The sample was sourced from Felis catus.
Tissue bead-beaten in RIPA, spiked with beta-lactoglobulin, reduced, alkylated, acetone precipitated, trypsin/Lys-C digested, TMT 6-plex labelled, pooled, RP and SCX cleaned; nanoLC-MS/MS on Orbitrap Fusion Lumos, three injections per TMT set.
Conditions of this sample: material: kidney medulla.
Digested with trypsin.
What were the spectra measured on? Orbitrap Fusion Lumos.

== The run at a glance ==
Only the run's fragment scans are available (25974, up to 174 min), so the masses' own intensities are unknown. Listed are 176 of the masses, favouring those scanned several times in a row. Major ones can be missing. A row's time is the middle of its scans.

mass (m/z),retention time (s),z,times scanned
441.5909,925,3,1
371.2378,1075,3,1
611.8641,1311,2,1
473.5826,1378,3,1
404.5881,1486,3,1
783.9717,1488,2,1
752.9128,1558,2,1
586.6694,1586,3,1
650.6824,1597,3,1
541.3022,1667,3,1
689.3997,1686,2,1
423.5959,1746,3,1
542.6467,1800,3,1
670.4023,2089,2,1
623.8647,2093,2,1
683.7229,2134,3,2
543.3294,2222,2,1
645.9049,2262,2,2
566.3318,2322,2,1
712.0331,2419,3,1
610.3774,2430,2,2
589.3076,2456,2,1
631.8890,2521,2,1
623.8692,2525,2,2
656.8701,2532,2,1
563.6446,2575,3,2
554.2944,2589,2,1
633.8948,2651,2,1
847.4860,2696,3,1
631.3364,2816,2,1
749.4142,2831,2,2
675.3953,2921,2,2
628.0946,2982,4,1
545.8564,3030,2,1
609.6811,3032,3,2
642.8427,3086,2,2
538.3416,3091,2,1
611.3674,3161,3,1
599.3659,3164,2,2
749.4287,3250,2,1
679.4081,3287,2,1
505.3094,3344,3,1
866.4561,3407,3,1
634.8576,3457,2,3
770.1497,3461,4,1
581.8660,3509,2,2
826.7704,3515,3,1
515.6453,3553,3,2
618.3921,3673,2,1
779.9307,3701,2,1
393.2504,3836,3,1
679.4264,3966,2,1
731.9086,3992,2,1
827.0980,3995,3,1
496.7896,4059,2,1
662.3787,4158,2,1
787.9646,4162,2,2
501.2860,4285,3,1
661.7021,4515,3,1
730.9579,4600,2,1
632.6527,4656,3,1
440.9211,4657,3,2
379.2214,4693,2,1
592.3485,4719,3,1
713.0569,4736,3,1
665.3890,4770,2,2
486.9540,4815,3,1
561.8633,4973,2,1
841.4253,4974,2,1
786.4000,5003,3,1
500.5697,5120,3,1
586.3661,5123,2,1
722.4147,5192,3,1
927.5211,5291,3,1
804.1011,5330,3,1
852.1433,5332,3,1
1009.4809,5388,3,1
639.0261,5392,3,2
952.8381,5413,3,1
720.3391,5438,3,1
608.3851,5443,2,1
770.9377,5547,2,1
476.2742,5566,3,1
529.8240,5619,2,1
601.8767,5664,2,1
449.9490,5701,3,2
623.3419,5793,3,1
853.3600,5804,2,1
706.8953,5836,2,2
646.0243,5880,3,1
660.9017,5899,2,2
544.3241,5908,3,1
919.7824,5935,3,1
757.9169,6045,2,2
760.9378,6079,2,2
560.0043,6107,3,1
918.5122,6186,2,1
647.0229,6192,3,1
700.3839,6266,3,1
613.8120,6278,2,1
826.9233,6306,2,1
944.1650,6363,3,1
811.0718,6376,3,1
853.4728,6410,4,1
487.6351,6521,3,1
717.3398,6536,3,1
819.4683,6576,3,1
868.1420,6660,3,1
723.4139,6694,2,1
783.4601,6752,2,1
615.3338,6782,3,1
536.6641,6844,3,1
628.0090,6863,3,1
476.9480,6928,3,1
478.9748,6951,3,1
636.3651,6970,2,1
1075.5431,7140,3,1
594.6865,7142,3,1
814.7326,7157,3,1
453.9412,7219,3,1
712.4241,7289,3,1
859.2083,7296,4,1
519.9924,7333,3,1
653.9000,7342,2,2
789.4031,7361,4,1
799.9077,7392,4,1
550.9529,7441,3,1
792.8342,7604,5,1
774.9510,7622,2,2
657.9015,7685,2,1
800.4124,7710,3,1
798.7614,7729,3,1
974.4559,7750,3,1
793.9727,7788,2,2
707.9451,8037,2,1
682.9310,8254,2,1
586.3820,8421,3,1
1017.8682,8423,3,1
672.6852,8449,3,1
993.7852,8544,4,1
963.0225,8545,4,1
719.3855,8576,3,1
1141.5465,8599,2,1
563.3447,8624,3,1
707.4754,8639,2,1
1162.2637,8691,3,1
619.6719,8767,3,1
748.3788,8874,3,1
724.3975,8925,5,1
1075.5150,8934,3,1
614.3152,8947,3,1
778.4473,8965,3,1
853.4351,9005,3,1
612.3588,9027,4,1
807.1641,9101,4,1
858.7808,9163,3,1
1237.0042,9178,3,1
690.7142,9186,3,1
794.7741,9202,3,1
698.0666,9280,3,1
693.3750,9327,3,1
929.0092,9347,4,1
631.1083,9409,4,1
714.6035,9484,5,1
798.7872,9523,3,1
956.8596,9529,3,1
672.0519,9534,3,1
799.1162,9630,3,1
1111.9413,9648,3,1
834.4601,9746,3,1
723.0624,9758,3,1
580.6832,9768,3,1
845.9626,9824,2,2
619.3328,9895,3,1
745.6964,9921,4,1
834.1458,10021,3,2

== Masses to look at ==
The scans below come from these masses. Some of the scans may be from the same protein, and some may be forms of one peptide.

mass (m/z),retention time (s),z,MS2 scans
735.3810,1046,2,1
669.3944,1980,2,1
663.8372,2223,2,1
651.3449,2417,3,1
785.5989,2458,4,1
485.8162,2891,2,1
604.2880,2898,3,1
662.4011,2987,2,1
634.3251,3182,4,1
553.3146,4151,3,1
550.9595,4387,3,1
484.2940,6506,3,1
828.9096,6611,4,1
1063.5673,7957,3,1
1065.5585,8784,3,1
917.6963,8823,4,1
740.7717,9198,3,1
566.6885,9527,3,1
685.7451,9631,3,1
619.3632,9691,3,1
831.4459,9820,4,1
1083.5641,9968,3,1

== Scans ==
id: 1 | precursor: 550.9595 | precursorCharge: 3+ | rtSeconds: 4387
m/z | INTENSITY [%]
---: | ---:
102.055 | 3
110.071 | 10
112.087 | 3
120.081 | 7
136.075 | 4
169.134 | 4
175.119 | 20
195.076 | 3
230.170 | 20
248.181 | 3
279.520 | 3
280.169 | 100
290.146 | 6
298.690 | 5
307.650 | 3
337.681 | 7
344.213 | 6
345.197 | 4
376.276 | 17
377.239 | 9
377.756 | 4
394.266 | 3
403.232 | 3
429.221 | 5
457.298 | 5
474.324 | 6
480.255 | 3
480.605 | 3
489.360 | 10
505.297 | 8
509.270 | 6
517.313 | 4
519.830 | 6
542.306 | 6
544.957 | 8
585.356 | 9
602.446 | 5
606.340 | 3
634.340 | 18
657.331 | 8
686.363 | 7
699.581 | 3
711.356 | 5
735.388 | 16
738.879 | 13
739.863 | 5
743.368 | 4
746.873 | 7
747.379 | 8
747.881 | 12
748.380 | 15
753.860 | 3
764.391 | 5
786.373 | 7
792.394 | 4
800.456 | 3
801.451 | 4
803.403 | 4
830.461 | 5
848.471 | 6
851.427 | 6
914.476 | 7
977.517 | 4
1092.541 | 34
Interpreted peaks: 175.119 -> y1, 290.146 -> y2, 280.169 -> y4 2+, 337.681 -> y5 2+, 803.403 -> y6, 509.270 -> y8 2+, 377.239 -> b1, 505.297 -> b2, 634.340 -> b3, 735.388 -> b4, 848.471 -> b5, 977.517 -> b6, 1092.541 -> b7, 738.879 -> b10 2+, 429.221 -> y3-NH3, 542.306 -> y4-NH3, 657.331 -> y5-NH3, 786.373 -> y6-NH3, 830.461 -> b5-H2O, 606.340 -> a3, 544.957 -> parent-H2O 3+, 102.055 -> E immonium, 112.087 -> R-NH3 immonium, 120.081 -> F immonium, 230.170 -> cleaved tag
Putative peptide: (tmt)-FQETLEDIRDR (prob. 99%)
Protein: Vitellogenin domain-containing protein (APOB, A0ABI7X5H2)

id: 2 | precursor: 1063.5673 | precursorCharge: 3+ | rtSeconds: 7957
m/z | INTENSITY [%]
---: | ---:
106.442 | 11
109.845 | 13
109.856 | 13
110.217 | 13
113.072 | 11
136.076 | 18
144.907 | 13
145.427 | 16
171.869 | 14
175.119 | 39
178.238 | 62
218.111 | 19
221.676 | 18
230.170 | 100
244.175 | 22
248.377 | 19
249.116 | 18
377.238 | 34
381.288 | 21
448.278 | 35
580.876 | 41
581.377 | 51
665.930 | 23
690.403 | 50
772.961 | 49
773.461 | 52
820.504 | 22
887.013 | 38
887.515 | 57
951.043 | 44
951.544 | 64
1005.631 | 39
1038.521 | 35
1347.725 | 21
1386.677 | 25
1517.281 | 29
Interpreted peaks: 175.119 -> y1, 1038.521 -> y9, 377.238 -> b1, 448.278 -> b2, 690.403 -> b4, 580.876 -> b6 2+, 772.961 -> b10 2+, 887.013 -> b12 2+, 951.043 -> b13 2+, 136.076 -> Y immonium, 230.170 -> cleaved tag, 581.377 -> b6 2+ iso1, 773.461 -> b10 2+ iso1, 887.515 -> b12 2+ iso1, 951.544 -> b13 2+ iso1
Putative peptide: (tmt)-FALELK(tmt)PTGEVEQYSASATYELQR (prob. 90%)
Protein: Vitellogenin domain-containing protein (APOB, A0ABI7X5H2)

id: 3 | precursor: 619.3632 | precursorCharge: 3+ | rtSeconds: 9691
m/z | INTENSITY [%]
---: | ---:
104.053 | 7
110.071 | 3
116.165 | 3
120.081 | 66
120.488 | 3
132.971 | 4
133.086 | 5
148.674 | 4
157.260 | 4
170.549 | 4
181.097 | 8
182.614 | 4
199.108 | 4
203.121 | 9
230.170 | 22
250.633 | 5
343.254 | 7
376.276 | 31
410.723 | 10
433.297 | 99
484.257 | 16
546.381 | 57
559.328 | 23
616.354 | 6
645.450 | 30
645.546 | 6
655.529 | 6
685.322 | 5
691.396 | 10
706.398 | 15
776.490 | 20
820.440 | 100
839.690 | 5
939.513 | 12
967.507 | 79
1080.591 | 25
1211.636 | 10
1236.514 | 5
Interpreted peaks: 376.276 -> y1, 433.297 -> y2, 546.381 -> y3, 645.450 -> y4, 776.490 -> y5, 343.254 -> b1, 559.328 -> b3, 706.398 -> b4, 820.440 -> b5, 967.507 -> b6, 1080.591 -> b7, 1211.636 -> b8, 939.513 -> a6, 104.053 -> M immonium, 120.081 -> F immonium, 230.170 -> cleaved tag
Putative peptide: (tmt)-LTDFNFLMVLGK(tmt) (prob. 99%)
Protein: Protein kinase C (PRKCA, A0ABI7X0T1)

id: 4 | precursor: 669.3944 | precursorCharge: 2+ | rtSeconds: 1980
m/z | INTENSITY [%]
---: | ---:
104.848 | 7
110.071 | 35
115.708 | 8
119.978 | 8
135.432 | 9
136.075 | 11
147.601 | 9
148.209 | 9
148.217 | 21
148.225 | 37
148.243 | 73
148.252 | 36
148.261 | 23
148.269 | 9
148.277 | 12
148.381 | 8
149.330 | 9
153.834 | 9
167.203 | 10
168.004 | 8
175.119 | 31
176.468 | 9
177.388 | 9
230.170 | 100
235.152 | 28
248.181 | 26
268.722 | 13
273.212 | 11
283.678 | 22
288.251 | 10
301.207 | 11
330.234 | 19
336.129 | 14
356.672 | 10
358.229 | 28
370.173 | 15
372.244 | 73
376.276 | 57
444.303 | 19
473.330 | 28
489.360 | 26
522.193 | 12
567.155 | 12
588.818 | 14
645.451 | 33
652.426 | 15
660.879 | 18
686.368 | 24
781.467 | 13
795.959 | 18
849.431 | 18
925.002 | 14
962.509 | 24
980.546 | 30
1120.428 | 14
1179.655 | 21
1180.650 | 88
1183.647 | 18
Interpreted peaks: 376.276 -> y1, 489.360 -> y2, 652.426 -> y3, 781.467 -> y4, 358.229 -> b1, 686.368 -> b4, 849.431 -> b5, 962.509 -> b6, 330.234 -> a1, 660.879 -> parent-NH3 2+, 136.075 -> Y immonium, 230.170 -> cleaved tag
Putative peptide: (tmt)-QAQEYLK(tmt) (prob. 95%)
Protein: Matrilysin (MMP7, P55032)

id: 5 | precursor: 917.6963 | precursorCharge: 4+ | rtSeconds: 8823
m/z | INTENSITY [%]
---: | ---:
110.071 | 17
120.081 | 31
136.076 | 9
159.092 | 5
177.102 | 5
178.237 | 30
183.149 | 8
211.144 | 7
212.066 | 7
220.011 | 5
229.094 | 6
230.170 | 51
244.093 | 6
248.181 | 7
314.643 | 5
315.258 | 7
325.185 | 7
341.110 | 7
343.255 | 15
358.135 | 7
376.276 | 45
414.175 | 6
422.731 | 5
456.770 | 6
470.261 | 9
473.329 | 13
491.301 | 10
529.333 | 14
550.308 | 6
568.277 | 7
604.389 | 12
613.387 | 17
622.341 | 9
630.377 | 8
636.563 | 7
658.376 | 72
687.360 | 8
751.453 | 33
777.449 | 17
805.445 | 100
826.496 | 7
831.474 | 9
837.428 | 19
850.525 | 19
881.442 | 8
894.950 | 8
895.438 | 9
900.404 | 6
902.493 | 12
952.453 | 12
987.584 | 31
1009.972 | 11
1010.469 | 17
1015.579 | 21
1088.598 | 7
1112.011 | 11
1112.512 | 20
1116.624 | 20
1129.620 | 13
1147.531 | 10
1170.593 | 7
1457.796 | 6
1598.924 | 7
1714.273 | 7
Interpreted peaks: 376.276 -> y1, 491.301 -> y2, 604.389 -> y3, 751.453 -> y4, 850.525 -> y5, 987.584 -> y6, 1116.624 -> y7, 837.428 -> y12 2+, 894.950 -> y13 2+, 952.453 -> y14 2+, 1009.972 -> y15 2+, 1112.011 -> y17 2+, 1147.531 -> y18 2+, 343.255 -> b1, 529.333 -> b2, 658.376 -> b3, 805.445 -> b4, 902.493 -> b5, 1015.579 -> b6, 1129.620 -> b7, 550.308 -> y7-NH3 2+, 315.258 -> a1, 630.377 -> a3, 777.449 -> a4, 183.149 -> int PI-CO, 211.144 -> int PI, 229.094 -> int NN, 244.093 -> int NE, 325.185 -> int PIN, 358.135 -> int NNE, 414.175 -> int EFH, 110.071 -> H immonium, 120.081 -> F immonium, 159.092 -> W immonium, 230.170 -> cleaved tag, 1010.469 -> y15 2+ iso1, 1112.512 -> y17 2+ iso1
Putative peptide: (tmt)-LWEFPINNEAGFDDDGSEFHEHVFLDK(tmt) selected as M+2 (prob. 99%)
Protein: Small ribosomal subunit protein mS31 (MRPS31, A0ABI7YPZ7)

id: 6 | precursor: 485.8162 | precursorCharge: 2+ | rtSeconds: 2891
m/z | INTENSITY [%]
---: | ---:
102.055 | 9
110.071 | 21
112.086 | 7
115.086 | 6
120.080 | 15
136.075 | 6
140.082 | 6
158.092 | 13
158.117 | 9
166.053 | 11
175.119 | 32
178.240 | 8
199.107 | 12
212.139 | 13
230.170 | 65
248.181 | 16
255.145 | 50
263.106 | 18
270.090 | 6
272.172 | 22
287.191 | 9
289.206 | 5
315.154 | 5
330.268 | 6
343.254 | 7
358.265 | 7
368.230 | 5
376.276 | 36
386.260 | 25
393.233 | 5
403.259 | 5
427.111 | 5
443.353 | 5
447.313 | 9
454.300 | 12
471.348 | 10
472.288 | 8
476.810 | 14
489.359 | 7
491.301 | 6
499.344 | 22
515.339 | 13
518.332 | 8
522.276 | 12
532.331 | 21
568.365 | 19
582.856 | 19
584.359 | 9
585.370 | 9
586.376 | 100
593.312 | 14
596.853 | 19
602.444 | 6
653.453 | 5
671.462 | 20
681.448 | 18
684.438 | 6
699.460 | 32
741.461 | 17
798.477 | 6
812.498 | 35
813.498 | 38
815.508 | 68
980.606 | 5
Interpreted peaks: 175.119 -> y1, 272.172 -> y2, 472.288 -> y4, 585.370 -> y5, 684.438 -> y6, 287.191 -> b1, 386.260 -> b2, 499.344 -> b3, 586.376 -> b4, 699.460 -> b5, 158.092 -> y1-NH3, 255.145 -> y2-NH3, 368.230 -> y3-NH3, 568.365 -> b4-H2O, 681.448 -> b5-H2O, 358.265 -> a2, 471.348 -> a3, 671.462 -> a5, 476.810 -> parent-H2O 2+, 112.086 -> R-NH3 immonium, 230.170 -> cleaved tag
Putative peptide: (tmt)-GVISIPR (prob. 99%)
Protein: Vitellogenin domain-containing protein (APOB, A0ABI7X5H2)

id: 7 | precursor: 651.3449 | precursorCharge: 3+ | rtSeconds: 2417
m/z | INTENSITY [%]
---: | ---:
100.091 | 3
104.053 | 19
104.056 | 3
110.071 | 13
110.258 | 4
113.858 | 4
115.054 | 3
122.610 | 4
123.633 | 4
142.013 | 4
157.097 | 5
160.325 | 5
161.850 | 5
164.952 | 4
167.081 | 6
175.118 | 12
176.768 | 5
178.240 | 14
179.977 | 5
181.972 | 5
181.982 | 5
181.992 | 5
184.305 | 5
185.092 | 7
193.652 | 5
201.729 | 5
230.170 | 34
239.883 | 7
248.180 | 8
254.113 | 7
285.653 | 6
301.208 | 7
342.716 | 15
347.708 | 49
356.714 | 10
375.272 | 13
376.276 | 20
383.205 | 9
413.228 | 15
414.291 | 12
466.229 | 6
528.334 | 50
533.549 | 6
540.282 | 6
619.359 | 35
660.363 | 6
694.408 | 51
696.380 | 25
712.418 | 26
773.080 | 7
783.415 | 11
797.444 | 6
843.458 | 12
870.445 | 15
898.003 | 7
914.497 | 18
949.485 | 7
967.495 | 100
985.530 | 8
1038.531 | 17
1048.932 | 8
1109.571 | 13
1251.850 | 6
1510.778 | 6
Interpreted peaks: 175.118 -> y1, 696.380 -> y6, 783.415 -> y7, 870.445 -> y8, 967.495 -> y9, 1038.531 -> y10, 1109.571 -> y11, 301.208 -> b1, 414.291 -> b2, 528.334 -> b3, 712.418 -> b5, 843.458 -> b6, 914.497 -> b7, 985.530 -> b8, 383.205 -> y7-H2O 2+, 949.485 -> y9-H2O, 694.408 -> b5-H2O, 157.097 -> int PS-CO, 167.081 -> int PS-H2O, 185.092 -> int PS, 104.053 -> M immonium, 110.071 -> H immonium, 230.170 -> cleaved tag
Putative peptide: (tmt)-AINPSMAAPSSPSLSHR (prob. 99%)
Protein: Tensin 1 (TNS1, A0ABI7Y9K7)

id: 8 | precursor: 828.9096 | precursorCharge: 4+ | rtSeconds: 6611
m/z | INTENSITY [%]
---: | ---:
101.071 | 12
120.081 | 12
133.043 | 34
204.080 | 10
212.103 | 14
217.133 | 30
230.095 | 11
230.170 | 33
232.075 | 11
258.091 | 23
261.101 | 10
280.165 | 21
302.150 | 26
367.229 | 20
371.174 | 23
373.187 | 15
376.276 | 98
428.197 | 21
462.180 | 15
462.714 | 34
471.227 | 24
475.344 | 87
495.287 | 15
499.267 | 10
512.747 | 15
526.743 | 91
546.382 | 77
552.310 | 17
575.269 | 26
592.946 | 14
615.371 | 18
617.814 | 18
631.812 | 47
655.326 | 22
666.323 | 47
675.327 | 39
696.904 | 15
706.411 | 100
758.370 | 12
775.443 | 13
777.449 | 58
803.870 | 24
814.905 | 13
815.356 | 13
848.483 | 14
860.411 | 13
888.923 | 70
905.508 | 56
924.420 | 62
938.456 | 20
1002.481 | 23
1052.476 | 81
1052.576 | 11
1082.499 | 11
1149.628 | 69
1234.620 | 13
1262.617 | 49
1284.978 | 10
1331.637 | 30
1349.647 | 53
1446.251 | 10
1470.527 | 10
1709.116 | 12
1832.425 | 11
Interpreted peaks: 376.276 -> y1, 475.344 -> y2, 546.382 -> y3, 706.411 -> y4, 777.449 -> y5, 848.483 -> y6, 905.508 -> y7, 1052.576 -> y8, 1149.628 -> y9, 367.229 -> b1, 495.287 -> b2, 552.310 -> b3, 924.420 -> b6, 462.714 -> b6 2+, 1052.476 -> b7, 526.743 -> b7 2+, 575.269 -> b8 2+, 1262.617 -> b9, 631.812 -> b9 2+, 1349.647 -> b10, 675.327 -> b10 2+, 803.870 -> b12 2+, 860.411 -> b13 2+, 888.923 -> b14 2+, 938.456 -> b15 2+, 1002.481 -> b16 2+, 1082.499 -> b17 2+, 1331.637 -> b10-H2O, 666.323 -> b10-H2O 2+, 1234.620 -> a9, 204.080 -> int AC(cam)-CO, 230.095 -> int PC(cam)-CO, 232.075 -> int AC(cam), 258.091 -> int PC(cam), 302.150 -> int PFG, 371.174 -> int PC(cam)L, 373.187 -> int PFGA, 428.197 -> int PC(cam)LG, 462.180 -> int C(cam)PFG, 655.326 -> int PC(cam)LGVQ, 101.071 -> Q immonium, 120.081 -> F immonium, 133.043 -> C(cam) immonium, 230.170 -> cleaved tag
Putative peptide: (tmt)-HQGPC(cam)DQPLSPC(cam)LGVQC(cam)PFGAAC(cam)AVK(tmt) (prob. 99%)
Protein: Agrin (AGRN, A0ABI7YBZ4)

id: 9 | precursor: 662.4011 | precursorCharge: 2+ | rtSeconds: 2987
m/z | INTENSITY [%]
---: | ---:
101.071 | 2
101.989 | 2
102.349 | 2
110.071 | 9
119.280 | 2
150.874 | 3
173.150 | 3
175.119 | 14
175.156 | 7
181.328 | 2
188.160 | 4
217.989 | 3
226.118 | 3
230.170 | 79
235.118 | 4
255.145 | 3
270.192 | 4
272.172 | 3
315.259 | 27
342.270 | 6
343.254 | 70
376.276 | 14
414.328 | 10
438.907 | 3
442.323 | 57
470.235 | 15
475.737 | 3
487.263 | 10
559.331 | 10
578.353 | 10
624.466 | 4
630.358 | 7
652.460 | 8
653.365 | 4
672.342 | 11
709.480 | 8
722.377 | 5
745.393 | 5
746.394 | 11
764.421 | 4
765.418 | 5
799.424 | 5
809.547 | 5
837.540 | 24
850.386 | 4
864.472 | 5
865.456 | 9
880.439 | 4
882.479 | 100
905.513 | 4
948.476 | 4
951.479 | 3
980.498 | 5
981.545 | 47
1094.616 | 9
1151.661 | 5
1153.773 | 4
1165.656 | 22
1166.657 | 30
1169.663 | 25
Interpreted peaks: 175.119 -> y1, 487.263 -> y4, 672.342 -> y6, 882.479 -> y8, 981.545 -> y9, 343.254 -> b1, 442.323 -> b2, 652.460 -> b4, 709.480 -> b5, 837.540 -> b6, 470.235 -> y4-NH3, 864.472 -> y8-H2O, 865.456 -> y8-NH3, 315.259 -> a1, 414.328 -> a2, 624.466 -> a4, 809.547 -> a6, 226.118 -> int QP, 101.071 -> Q immonium, 230.170 -> cleaved tag
Putative peptide: (tmt)-IVPIGQPSQR (prob. 99%)
Protein: Tensin 1 (TNS1, A0ABI7Y9K7)
Probable second peptide in the scan: (tmt)-LTDADAMK(tmt)/2 at m/z 661.87, with 376.276 -> y1, 559.331 -> b3, 578.353 -> y3, 745.393 -> b5, 764.421 -> y5, 980.498 -> y7

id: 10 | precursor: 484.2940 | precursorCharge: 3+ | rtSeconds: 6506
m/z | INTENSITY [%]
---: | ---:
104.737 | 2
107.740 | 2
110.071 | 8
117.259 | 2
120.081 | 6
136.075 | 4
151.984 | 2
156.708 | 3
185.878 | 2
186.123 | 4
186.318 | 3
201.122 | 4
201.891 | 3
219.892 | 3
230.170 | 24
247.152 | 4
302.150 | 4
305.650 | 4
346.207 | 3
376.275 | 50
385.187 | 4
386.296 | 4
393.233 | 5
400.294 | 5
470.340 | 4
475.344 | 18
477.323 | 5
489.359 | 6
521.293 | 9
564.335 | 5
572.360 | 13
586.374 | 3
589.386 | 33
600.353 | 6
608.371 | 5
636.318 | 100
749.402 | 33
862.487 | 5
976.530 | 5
Interpreted peaks: none made
Putative peptide: no peptide assigned

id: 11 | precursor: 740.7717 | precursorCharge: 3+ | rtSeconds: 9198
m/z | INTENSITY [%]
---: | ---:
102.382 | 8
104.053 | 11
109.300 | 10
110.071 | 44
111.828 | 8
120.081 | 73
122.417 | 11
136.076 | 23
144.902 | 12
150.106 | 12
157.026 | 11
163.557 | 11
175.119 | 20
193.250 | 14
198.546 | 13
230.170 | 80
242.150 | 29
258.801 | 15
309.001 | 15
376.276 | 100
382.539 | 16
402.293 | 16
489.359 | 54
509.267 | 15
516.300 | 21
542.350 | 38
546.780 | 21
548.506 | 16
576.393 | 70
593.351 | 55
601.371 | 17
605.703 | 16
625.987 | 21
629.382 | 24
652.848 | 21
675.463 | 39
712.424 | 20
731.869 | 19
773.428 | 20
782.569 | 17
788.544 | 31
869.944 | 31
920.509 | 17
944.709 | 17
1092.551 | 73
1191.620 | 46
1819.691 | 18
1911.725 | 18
Interpreted peaks: 376.276 -> y1, 489.359 -> y2, 576.393 -> y3, 675.463 -> y4, 788.544 -> y5, 593.351 -> y15 3+, 542.350 -> b4, 629.382 -> b5, 773.428 -> b7, 920.509 -> b8, 1092.551 -> b10, 1191.620 -> b11, 242.150 -> int IQ, 120.081 -> F immonium, 230.170 -> cleaved tag
Putative peptide: (tmt)-AAAVSSGFDGVIQLVSLK(tmt) (prob. 99%)
Protein: Agrin (AGRN, A0ABI7YBZ4)

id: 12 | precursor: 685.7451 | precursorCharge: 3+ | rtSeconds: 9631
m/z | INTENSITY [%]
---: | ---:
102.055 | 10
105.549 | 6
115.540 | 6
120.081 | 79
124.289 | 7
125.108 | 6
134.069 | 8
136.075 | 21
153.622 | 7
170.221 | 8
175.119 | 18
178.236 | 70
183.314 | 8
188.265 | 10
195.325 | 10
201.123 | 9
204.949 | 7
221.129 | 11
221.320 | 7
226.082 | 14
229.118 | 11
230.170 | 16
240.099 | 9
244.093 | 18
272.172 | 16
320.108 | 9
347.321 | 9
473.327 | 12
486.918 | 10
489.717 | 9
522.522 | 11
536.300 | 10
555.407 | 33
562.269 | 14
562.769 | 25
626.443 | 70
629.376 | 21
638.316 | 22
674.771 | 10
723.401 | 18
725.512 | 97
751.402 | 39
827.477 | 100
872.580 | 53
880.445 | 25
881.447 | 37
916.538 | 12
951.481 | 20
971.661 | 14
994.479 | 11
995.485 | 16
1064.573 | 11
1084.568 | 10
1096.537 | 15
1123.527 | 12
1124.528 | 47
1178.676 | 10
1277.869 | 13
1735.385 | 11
Interpreted peaks: 175.119 -> y1, 272.172 -> y2, 629.376 -> y5, 827.477 -> y7, 1084.568 -> y9, 555.407 -> b3, 626.443 -> b4, 725.512 -> b5, 872.580 -> b6, 201.123 -> int VE-CO, 229.118 -> int VE, 102.055 -> E immonium, 120.081 -> F immonium, 230.170 -> cleaved tag
Putative peptide: (tmt)-VLLAVFVEQPTPFLPR (prob. 99%)
Protein: procollagen-lysine 5-dioxygenase (PLOD3, A0ABI7W8X2)

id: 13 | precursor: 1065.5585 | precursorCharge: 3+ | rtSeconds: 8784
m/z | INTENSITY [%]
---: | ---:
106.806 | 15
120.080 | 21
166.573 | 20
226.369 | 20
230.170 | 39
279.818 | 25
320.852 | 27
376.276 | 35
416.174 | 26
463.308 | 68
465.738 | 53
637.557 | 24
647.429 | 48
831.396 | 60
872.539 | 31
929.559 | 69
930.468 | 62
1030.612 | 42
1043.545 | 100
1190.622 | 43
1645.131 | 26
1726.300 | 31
Interpreted peaks: 376.276 -> y1, 463.308 -> y2, 647.429 -> y4, 872.539 -> y6, 929.559 -> y7, 1030.612 -> y8, 831.396 -> b6, 930.468 -> b7, 1043.545 -> b8, 1190.622 -> b9, 120.080 -> F immonium, 230.170 -> cleaved tag
Putative peptide: (tmt)-QGAAC(cam)NVLFVNSVDMESLTGPQAISK(tmt) (prob. 90%)
Protein: Tensin 1 (TNS1, A0ABI7Y9K7)

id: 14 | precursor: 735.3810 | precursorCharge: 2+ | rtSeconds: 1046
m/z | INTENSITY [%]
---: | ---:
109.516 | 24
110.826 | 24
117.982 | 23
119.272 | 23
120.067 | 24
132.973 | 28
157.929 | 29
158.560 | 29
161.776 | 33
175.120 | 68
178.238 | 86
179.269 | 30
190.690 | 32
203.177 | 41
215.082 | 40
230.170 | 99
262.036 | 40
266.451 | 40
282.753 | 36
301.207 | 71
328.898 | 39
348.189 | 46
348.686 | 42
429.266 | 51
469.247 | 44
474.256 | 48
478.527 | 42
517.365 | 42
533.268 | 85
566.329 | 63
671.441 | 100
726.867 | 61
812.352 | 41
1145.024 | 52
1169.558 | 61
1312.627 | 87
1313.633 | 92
Interpreted peaks: 175.120 -> y1, 533.268 -> y4, 1169.558 -> y9, 301.207 -> b1, 429.266 -> b2, 566.329 -> b3, 469.247 -> b6 2+, 726.867 -> parent-NH3 2+, 230.170 -> cleaved tag
Putative peptide: (tmt)-AQHELEEQTR (prob. 98%)
Protein: FERM domain-containing protein (MSN, A0ABI7X2K5)

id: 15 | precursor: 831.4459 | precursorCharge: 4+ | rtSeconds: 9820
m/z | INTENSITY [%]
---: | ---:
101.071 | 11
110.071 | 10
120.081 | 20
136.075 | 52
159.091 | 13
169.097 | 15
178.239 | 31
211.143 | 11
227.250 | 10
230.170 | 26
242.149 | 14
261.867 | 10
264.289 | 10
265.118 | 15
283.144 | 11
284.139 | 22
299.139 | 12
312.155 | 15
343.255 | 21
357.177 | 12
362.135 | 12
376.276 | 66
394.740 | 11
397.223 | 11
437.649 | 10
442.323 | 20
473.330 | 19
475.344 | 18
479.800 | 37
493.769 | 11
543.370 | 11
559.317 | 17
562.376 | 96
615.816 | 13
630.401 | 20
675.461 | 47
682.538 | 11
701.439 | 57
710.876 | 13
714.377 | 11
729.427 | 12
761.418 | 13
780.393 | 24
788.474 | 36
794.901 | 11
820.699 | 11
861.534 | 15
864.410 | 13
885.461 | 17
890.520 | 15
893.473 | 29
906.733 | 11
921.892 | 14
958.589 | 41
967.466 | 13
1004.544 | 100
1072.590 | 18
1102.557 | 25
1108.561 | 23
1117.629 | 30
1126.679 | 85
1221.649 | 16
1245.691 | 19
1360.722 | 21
Interpreted peaks: 376.276 -> y1, 475.344 -> y2, 562.376 -> y3, 675.461 -> y4, 861.534 -> y5, 958.589 -> y6, 479.800 -> y6 2+, 1126.679 -> y8, 343.255 -> b1, 442.323 -> b2, 543.370 -> b3, 630.401 -> b4, 701.439 -> b5, 788.474 -> b6, 1004.544 -> b8, 1117.629 -> b9, 1245.691 -> b10, 1360.722 -> b11, 169.097 -> int PA, 242.149 -> int LQ, 265.118 -> int YT, 284.139 -> int PW, 357.177 -> int DLQ, 397.223 -> int PWL, 101.071 -> Q immonium, 120.081 -> F immonium, 136.075 -> Y immonium, 159.091 -> W immonium, 230.170 -> cleaved tag
Putative peptide: (tmt)-IVTSASTDLQDYTYYFVPAPWLSVK(tmt) (prob. 99%)
Protein: AP-2 complex subunit alpha (AP2A2, A0ABI7W592)

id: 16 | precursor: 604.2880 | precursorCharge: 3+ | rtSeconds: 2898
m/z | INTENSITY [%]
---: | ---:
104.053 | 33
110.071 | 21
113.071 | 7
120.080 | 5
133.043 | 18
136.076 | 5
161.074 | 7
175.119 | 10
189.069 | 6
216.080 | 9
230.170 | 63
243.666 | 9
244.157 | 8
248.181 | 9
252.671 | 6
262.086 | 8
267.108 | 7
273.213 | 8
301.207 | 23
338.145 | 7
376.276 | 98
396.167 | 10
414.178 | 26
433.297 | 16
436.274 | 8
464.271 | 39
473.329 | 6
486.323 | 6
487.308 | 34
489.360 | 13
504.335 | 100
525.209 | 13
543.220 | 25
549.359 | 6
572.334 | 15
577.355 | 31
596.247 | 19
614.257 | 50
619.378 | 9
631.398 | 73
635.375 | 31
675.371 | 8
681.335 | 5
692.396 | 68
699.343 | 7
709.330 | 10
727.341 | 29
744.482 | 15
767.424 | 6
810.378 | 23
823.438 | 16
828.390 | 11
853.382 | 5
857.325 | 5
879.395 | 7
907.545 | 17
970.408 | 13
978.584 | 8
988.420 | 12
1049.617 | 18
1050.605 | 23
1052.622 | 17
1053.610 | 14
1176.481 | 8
Interpreted peaks: 376.276 -> y1, 504.335 -> y2, 252.671 -> y2 2+, 635.375 -> y3, 692.396 -> y4, 823.438 -> y5, 699.343 -> y10 2+, 414.178 -> b3, 543.220 -> b4, 614.257 -> b5, 727.341 -> b6, 828.390 -> b7, 988.420 -> b8, 1176.481 -> b10, 486.323 -> y2-H2O, 487.308 -> y2-NH3, 244.157 -> y2-NH3 2+, 675.371 -> y4-NH3, 396.167 -> b3-H2O, 525.209 -> b4-H2O, 596.247 -> b5-H2O, 709.330 -> b6-H2O, 810.378 -> b7-H2O, 970.408 -> b8-H2O, 161.074 -> int MG-CO, 189.069 -> int MG, 262.086 -> int TC(cam), 267.108 -> int HE, 338.145 -> int HEA, 104.053 -> M immonium, 110.071 -> H immonium, 120.080 -> F immonium, 133.043 -> C(cam) immonium, 230.170 -> cleaved tag
Putative peptide: EFHEAITC(cam)MGMQK(tmt) (prob. 99%)
Protein: Alpha-1-acid glycoprotein (ORM1, A0ABI7WZE4)

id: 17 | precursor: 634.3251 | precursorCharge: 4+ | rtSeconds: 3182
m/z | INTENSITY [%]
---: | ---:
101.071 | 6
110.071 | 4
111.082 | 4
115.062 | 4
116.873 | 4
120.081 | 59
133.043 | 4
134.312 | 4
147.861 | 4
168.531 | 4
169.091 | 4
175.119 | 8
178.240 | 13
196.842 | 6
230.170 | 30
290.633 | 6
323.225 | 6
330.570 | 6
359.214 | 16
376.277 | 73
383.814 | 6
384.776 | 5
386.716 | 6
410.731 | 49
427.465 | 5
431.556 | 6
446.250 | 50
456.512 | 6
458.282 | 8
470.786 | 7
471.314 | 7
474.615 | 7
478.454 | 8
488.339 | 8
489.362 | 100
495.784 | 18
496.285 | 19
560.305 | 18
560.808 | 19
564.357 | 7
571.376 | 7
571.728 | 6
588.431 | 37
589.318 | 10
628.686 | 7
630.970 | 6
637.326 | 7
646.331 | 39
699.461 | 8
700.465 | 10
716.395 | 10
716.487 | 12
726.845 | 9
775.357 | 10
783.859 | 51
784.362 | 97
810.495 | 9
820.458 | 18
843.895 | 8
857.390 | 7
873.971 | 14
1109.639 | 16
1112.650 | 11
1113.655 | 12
Interpreted peaks: none made
Putative peptide: unidentified

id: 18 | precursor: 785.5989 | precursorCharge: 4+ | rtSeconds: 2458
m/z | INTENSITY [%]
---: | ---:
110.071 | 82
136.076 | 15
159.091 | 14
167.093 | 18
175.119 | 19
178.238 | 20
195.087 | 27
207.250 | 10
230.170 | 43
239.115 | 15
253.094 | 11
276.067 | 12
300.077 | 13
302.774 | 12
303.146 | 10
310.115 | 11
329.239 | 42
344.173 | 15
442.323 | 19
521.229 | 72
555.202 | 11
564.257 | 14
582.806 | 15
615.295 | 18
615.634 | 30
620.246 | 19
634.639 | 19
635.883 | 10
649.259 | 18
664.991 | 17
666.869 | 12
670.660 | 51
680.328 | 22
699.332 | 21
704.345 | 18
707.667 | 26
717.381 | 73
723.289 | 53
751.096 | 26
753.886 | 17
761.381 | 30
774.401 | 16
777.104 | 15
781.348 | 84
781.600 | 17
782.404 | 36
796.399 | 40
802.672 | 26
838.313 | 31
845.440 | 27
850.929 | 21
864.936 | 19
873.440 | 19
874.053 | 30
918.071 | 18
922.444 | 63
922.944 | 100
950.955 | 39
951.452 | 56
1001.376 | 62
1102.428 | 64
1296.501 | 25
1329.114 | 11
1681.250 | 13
Interpreted peaks: 175.119 -> y1, 521.229 -> y3, 723.289 -> y5, 838.313 -> y6, 1001.376 -> y7, 1102.428 -> y8, 620.246 -> y9 2+, 1296.501 -> y10, 329.239 -> b1, 442.323 -> b2, 717.381 -> b4, 774.401 -> b5, 845.440 -> b6, 582.806 -> b8 2+, 796.399 -> b12 2+, 864.936 -> b13 2+, 922.444 -> b14 2+, 615.295 -> b14 3+, 950.955 -> b15 2+, 344.173 -> y2-NH3, 310.115 -> y4-NH3 2+, 781.348 -> parent-NH3 4+, 167.093 -> int GH-CO, 195.087 -> int GH, 239.115 -> int HT, 253.094 -> int HD, 276.067 -> int C(cam)D, 110.071 -> H immonium, 136.076 -> Y immonium, 159.091 -> W immonium, 230.170 -> cleaved tag, 615.634 -> b14 3+ iso1, 781.600 -> parent-NH3 4+ iso1, 922.944 -> b14 2+ iso1, 951.452 -> b15 2+ iso1
Putative peptide: (tmt)-VIC(cam)DGAYRPVC(cam)AHDGHTYDSDC(cam)WR (prob. 99%)
Protein: Agrin (AGRN, A0ABI7YBZ4)

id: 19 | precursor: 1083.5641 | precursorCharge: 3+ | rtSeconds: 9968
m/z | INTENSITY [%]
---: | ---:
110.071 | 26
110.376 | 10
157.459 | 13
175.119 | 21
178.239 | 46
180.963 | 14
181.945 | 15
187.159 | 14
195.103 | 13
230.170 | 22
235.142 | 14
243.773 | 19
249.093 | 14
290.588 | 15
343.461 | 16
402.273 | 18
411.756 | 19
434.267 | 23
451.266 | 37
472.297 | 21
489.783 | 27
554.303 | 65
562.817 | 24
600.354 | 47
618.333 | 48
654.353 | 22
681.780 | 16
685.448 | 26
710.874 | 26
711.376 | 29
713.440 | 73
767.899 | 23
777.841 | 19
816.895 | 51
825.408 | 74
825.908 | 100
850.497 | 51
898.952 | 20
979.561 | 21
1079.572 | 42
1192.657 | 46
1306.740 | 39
Interpreted peaks: 175.119 -> y1, 451.266 -> y3, 1079.572 -> y9, 1192.657 -> y10, 472.297 -> b2, 600.354 -> b3, 713.440 -> b4, 850.497 -> b5, 489.783 -> b6 2+, 554.303 -> b7 2+, 618.333 -> b8 2+, 710.874 -> b10 2+, 767.899 -> b11 2+, 825.408 -> b12 2+, 816.895 -> b12-NH3 2+, 685.448 -> a4, 110.071 -> H immonium, 230.170 -> cleaved tag, 711.376 -> b10 2+ iso1, 825.908 -> b12 2+ iso1
Putative peptide: (tmt)-IEQLHQEQANNDFFLLAELLSDYIR (prob. 99%)
Protein: Sorting nexin-1 (SNX1, A0ABI8A4Z1)

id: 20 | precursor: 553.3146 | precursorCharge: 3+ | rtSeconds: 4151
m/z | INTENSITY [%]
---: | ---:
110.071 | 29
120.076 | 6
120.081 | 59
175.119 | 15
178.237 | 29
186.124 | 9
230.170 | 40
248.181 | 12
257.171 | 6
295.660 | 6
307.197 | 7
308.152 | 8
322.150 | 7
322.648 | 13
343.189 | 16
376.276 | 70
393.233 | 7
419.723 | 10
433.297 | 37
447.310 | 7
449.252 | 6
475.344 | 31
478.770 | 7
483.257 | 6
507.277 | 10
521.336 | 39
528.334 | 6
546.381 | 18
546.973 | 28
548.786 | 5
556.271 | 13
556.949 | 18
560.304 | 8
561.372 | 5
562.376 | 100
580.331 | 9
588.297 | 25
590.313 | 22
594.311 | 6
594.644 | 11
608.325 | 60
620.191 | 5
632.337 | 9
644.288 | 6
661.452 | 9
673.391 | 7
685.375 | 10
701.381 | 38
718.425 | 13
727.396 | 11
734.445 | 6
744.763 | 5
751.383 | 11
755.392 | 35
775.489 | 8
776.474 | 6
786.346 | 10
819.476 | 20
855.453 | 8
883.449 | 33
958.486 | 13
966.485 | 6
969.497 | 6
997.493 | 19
Interpreted peaks: 376.276 -> y1, 475.344 -> y2, 562.376 -> y3, 775.489 -> y5, 393.233 -> b1, 507.277 -> b3, 608.325 -> b4, 755.392 -> b5, 883.449 -> b6, 997.493 -> b7, 590.313 -> b4-H2O, 580.331 -> a4, 727.396 -> a5, 855.453 -> a6, 969.497 -> a7, 120.081 -> F immonium, 230.170 -> cleaved tag
Putative peptide: (tmt)-YGGTFQNVSVK(tmt) (prob. 99%)
Protein: AP-2 complex subunit alpha (AP2A2, A0ABI7W592)

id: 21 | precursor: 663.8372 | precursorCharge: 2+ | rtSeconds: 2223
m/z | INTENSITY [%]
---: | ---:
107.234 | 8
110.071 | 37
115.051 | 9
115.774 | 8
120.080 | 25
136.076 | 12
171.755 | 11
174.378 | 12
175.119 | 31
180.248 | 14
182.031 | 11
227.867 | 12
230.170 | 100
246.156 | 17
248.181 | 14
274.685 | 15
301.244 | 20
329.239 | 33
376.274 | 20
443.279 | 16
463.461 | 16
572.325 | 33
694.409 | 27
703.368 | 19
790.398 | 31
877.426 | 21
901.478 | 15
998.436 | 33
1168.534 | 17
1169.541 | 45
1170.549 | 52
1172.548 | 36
Interpreted peaks: 175.119 -> y1, 998.436 -> y8, 329.239 -> b1, 443.279 -> b2, 572.325 -> b3, 703.368 -> b4, 790.398 -> b5, 877.426 -> b6, 301.244 -> a1, 120.080 -> F immonium, 230.170 -> cleaved tag
Putative peptide: (tmt)-VNEMSSFQR (prob. 99%)
Protein: long-chain-fatty-acid--CoA ligase (ACSL3, A0ABI7ZNN1)

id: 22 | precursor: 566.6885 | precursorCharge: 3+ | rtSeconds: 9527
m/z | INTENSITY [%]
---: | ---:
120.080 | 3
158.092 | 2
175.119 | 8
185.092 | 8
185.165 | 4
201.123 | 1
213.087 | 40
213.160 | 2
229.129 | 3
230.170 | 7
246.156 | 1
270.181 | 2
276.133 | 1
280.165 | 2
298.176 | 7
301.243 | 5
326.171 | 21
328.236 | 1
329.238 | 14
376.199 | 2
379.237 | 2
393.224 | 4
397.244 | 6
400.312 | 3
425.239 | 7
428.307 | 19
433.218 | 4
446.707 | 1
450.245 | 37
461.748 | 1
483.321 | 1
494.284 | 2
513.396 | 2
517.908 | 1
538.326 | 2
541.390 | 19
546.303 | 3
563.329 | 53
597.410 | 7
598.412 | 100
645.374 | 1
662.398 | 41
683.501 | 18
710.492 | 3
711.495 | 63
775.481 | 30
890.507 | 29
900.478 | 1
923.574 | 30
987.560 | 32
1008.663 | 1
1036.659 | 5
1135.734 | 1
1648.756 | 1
Interpreted peaks: 175.119 -> y1, 246.156 -> y2, 393.224 -> y3, 450.245 -> y4, 563.329 -> y5, 662.398 -> y6, 775.481 -> y7, 890.507 -> y8, 987.560 -> y9, 494.284 -> y9 2+, 329.238 -> b1, 428.307 -> b2, 541.390 -> b3, 598.412 -> b4, 711.495 -> b5, 923.574 -> b7, 1036.659 -> b8, 1135.734 -> b9, 158.092 -> y1-NH3, 229.129 -> y2-NH3, 376.199 -> y3-NH3, 433.218 -> y4-NH3, 546.303 -> y5-NH3, 645.374 -> y6-NH3, 301.243 -> a1, 400.312 -> a2, 513.396 -> a3, 683.501 -> a5, 1008.663 -> a8, 185.092 -> int PD-CO, 185.165 -> int VL-CO, 213.087 -> int PD, 213.160 -> int VL, 270.181 -> int VLG, 276.133 -> int GFA, 326.171 -> int IPD, 425.239 -> int PDIV, 538.326 -> int PDIVI, 120.080 -> F immonium, 230.170 -> cleaved tag
Putative peptide: (tmt)-VVLGIPDIVIGFAR (prob. 99%)
Protein: Matrilysin (MMP7, P55032)

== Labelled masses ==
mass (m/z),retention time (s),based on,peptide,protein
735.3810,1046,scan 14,(tmt)-AQHELEEQTR,MSN
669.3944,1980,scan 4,(tmt)-QAQEYLK(tmt),MMP7
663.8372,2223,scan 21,(tmt)-VNEMSSFQR,ACSL3
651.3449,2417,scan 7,(tmt)-AINPSMAAPSSPSLSHR,TNS1
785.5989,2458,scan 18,(tmt)-VIC(cam)DGAYRPVC(cam)AHDGHTYDSDC(cam)WR,AGRN
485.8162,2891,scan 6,(tmt)-GVISIPR,APOB
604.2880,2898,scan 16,EFHEAITC(cam)MGMQK(tmt),ORM1
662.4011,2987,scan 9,(tmt)-IVPIGQPSQR,TNS1
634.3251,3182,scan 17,unknown,-
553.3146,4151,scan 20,(tmt)-YGGTFQNVSVK(tmt),AP2A2
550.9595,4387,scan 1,(tmt)-FQETLEDIRDR,APOB
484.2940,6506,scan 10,unknown,-
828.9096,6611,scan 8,(tmt)-HQGPC(cam)DQPLSPC(cam)LGVQC(cam)PFGAAC(cam)AVK(tmt),AGRN
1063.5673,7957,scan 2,(tmt)-FALELK(tmt)PTGEVEQYSASATYELQR,APOB
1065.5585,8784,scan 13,(tmt)-QGAAC(cam)NVLFVNSVDMESLTGPQAISK(tmt),TNS1
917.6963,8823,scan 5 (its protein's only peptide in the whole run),(tmt)-LWEFPINNEAGFDDDGSEFHEHVFLDK(tmt) selected as M+2,MRPS31 (rests on one peptide)
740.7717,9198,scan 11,(tmt)-AAAVSSGFDGVIQLVSLK(tmt),AGRN
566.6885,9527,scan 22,(tmt)-VVLGIPDIVIGFAR,MMP7
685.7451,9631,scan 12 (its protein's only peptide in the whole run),(tmt)-VLLAVFVEQPTPFLPR,PLOD3 (rests on one peptide)
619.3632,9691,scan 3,(tmt)-LTDFNFLMVLGK(tmt),PRKCA
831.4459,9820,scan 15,(tmt)-IVTSASTDLQDYTYYFVPAPWLSVK(tmt),AP2A2
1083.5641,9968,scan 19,(tmt)-IEQLHQEQANNDFFLLAELLSDYIR,SNX1

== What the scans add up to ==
- Scans 1, 2 and 6: 3 peptides of Vitellogenin domain-containing protein (APOB, A0ABI7X5H2). These scans cover residues 996-1019, 1117-1123 and 2507-2517 of its 4441 residues.
- Scans 4 and 22: 2 peptides of Matrilysin (MMP7, P55032). These scans cover residues 29-35 and 142-155 of its 262 residues.
- Scans 7, 9 and 13: 3 peptides of Tensin 1 (TNS1, A0ABI7Y9K7). These scans cover residues 300-309, 1365-1381 and 1761-1786 of its 1901 residues.
- Scans 8, 11 and 18: 3 peptides of Agrin (AGRN, A0ABI7YBZ4). These scans cover residues 314-337, 352-377 and 1640-1657 of its 1919 residues.
- Scans 15 and 20: 2 peptides of AP-2 complex subunit alpha (AP2A2, A0ABI7W592). These scans cover residues 236-260 and 804-814 of its 935 residues.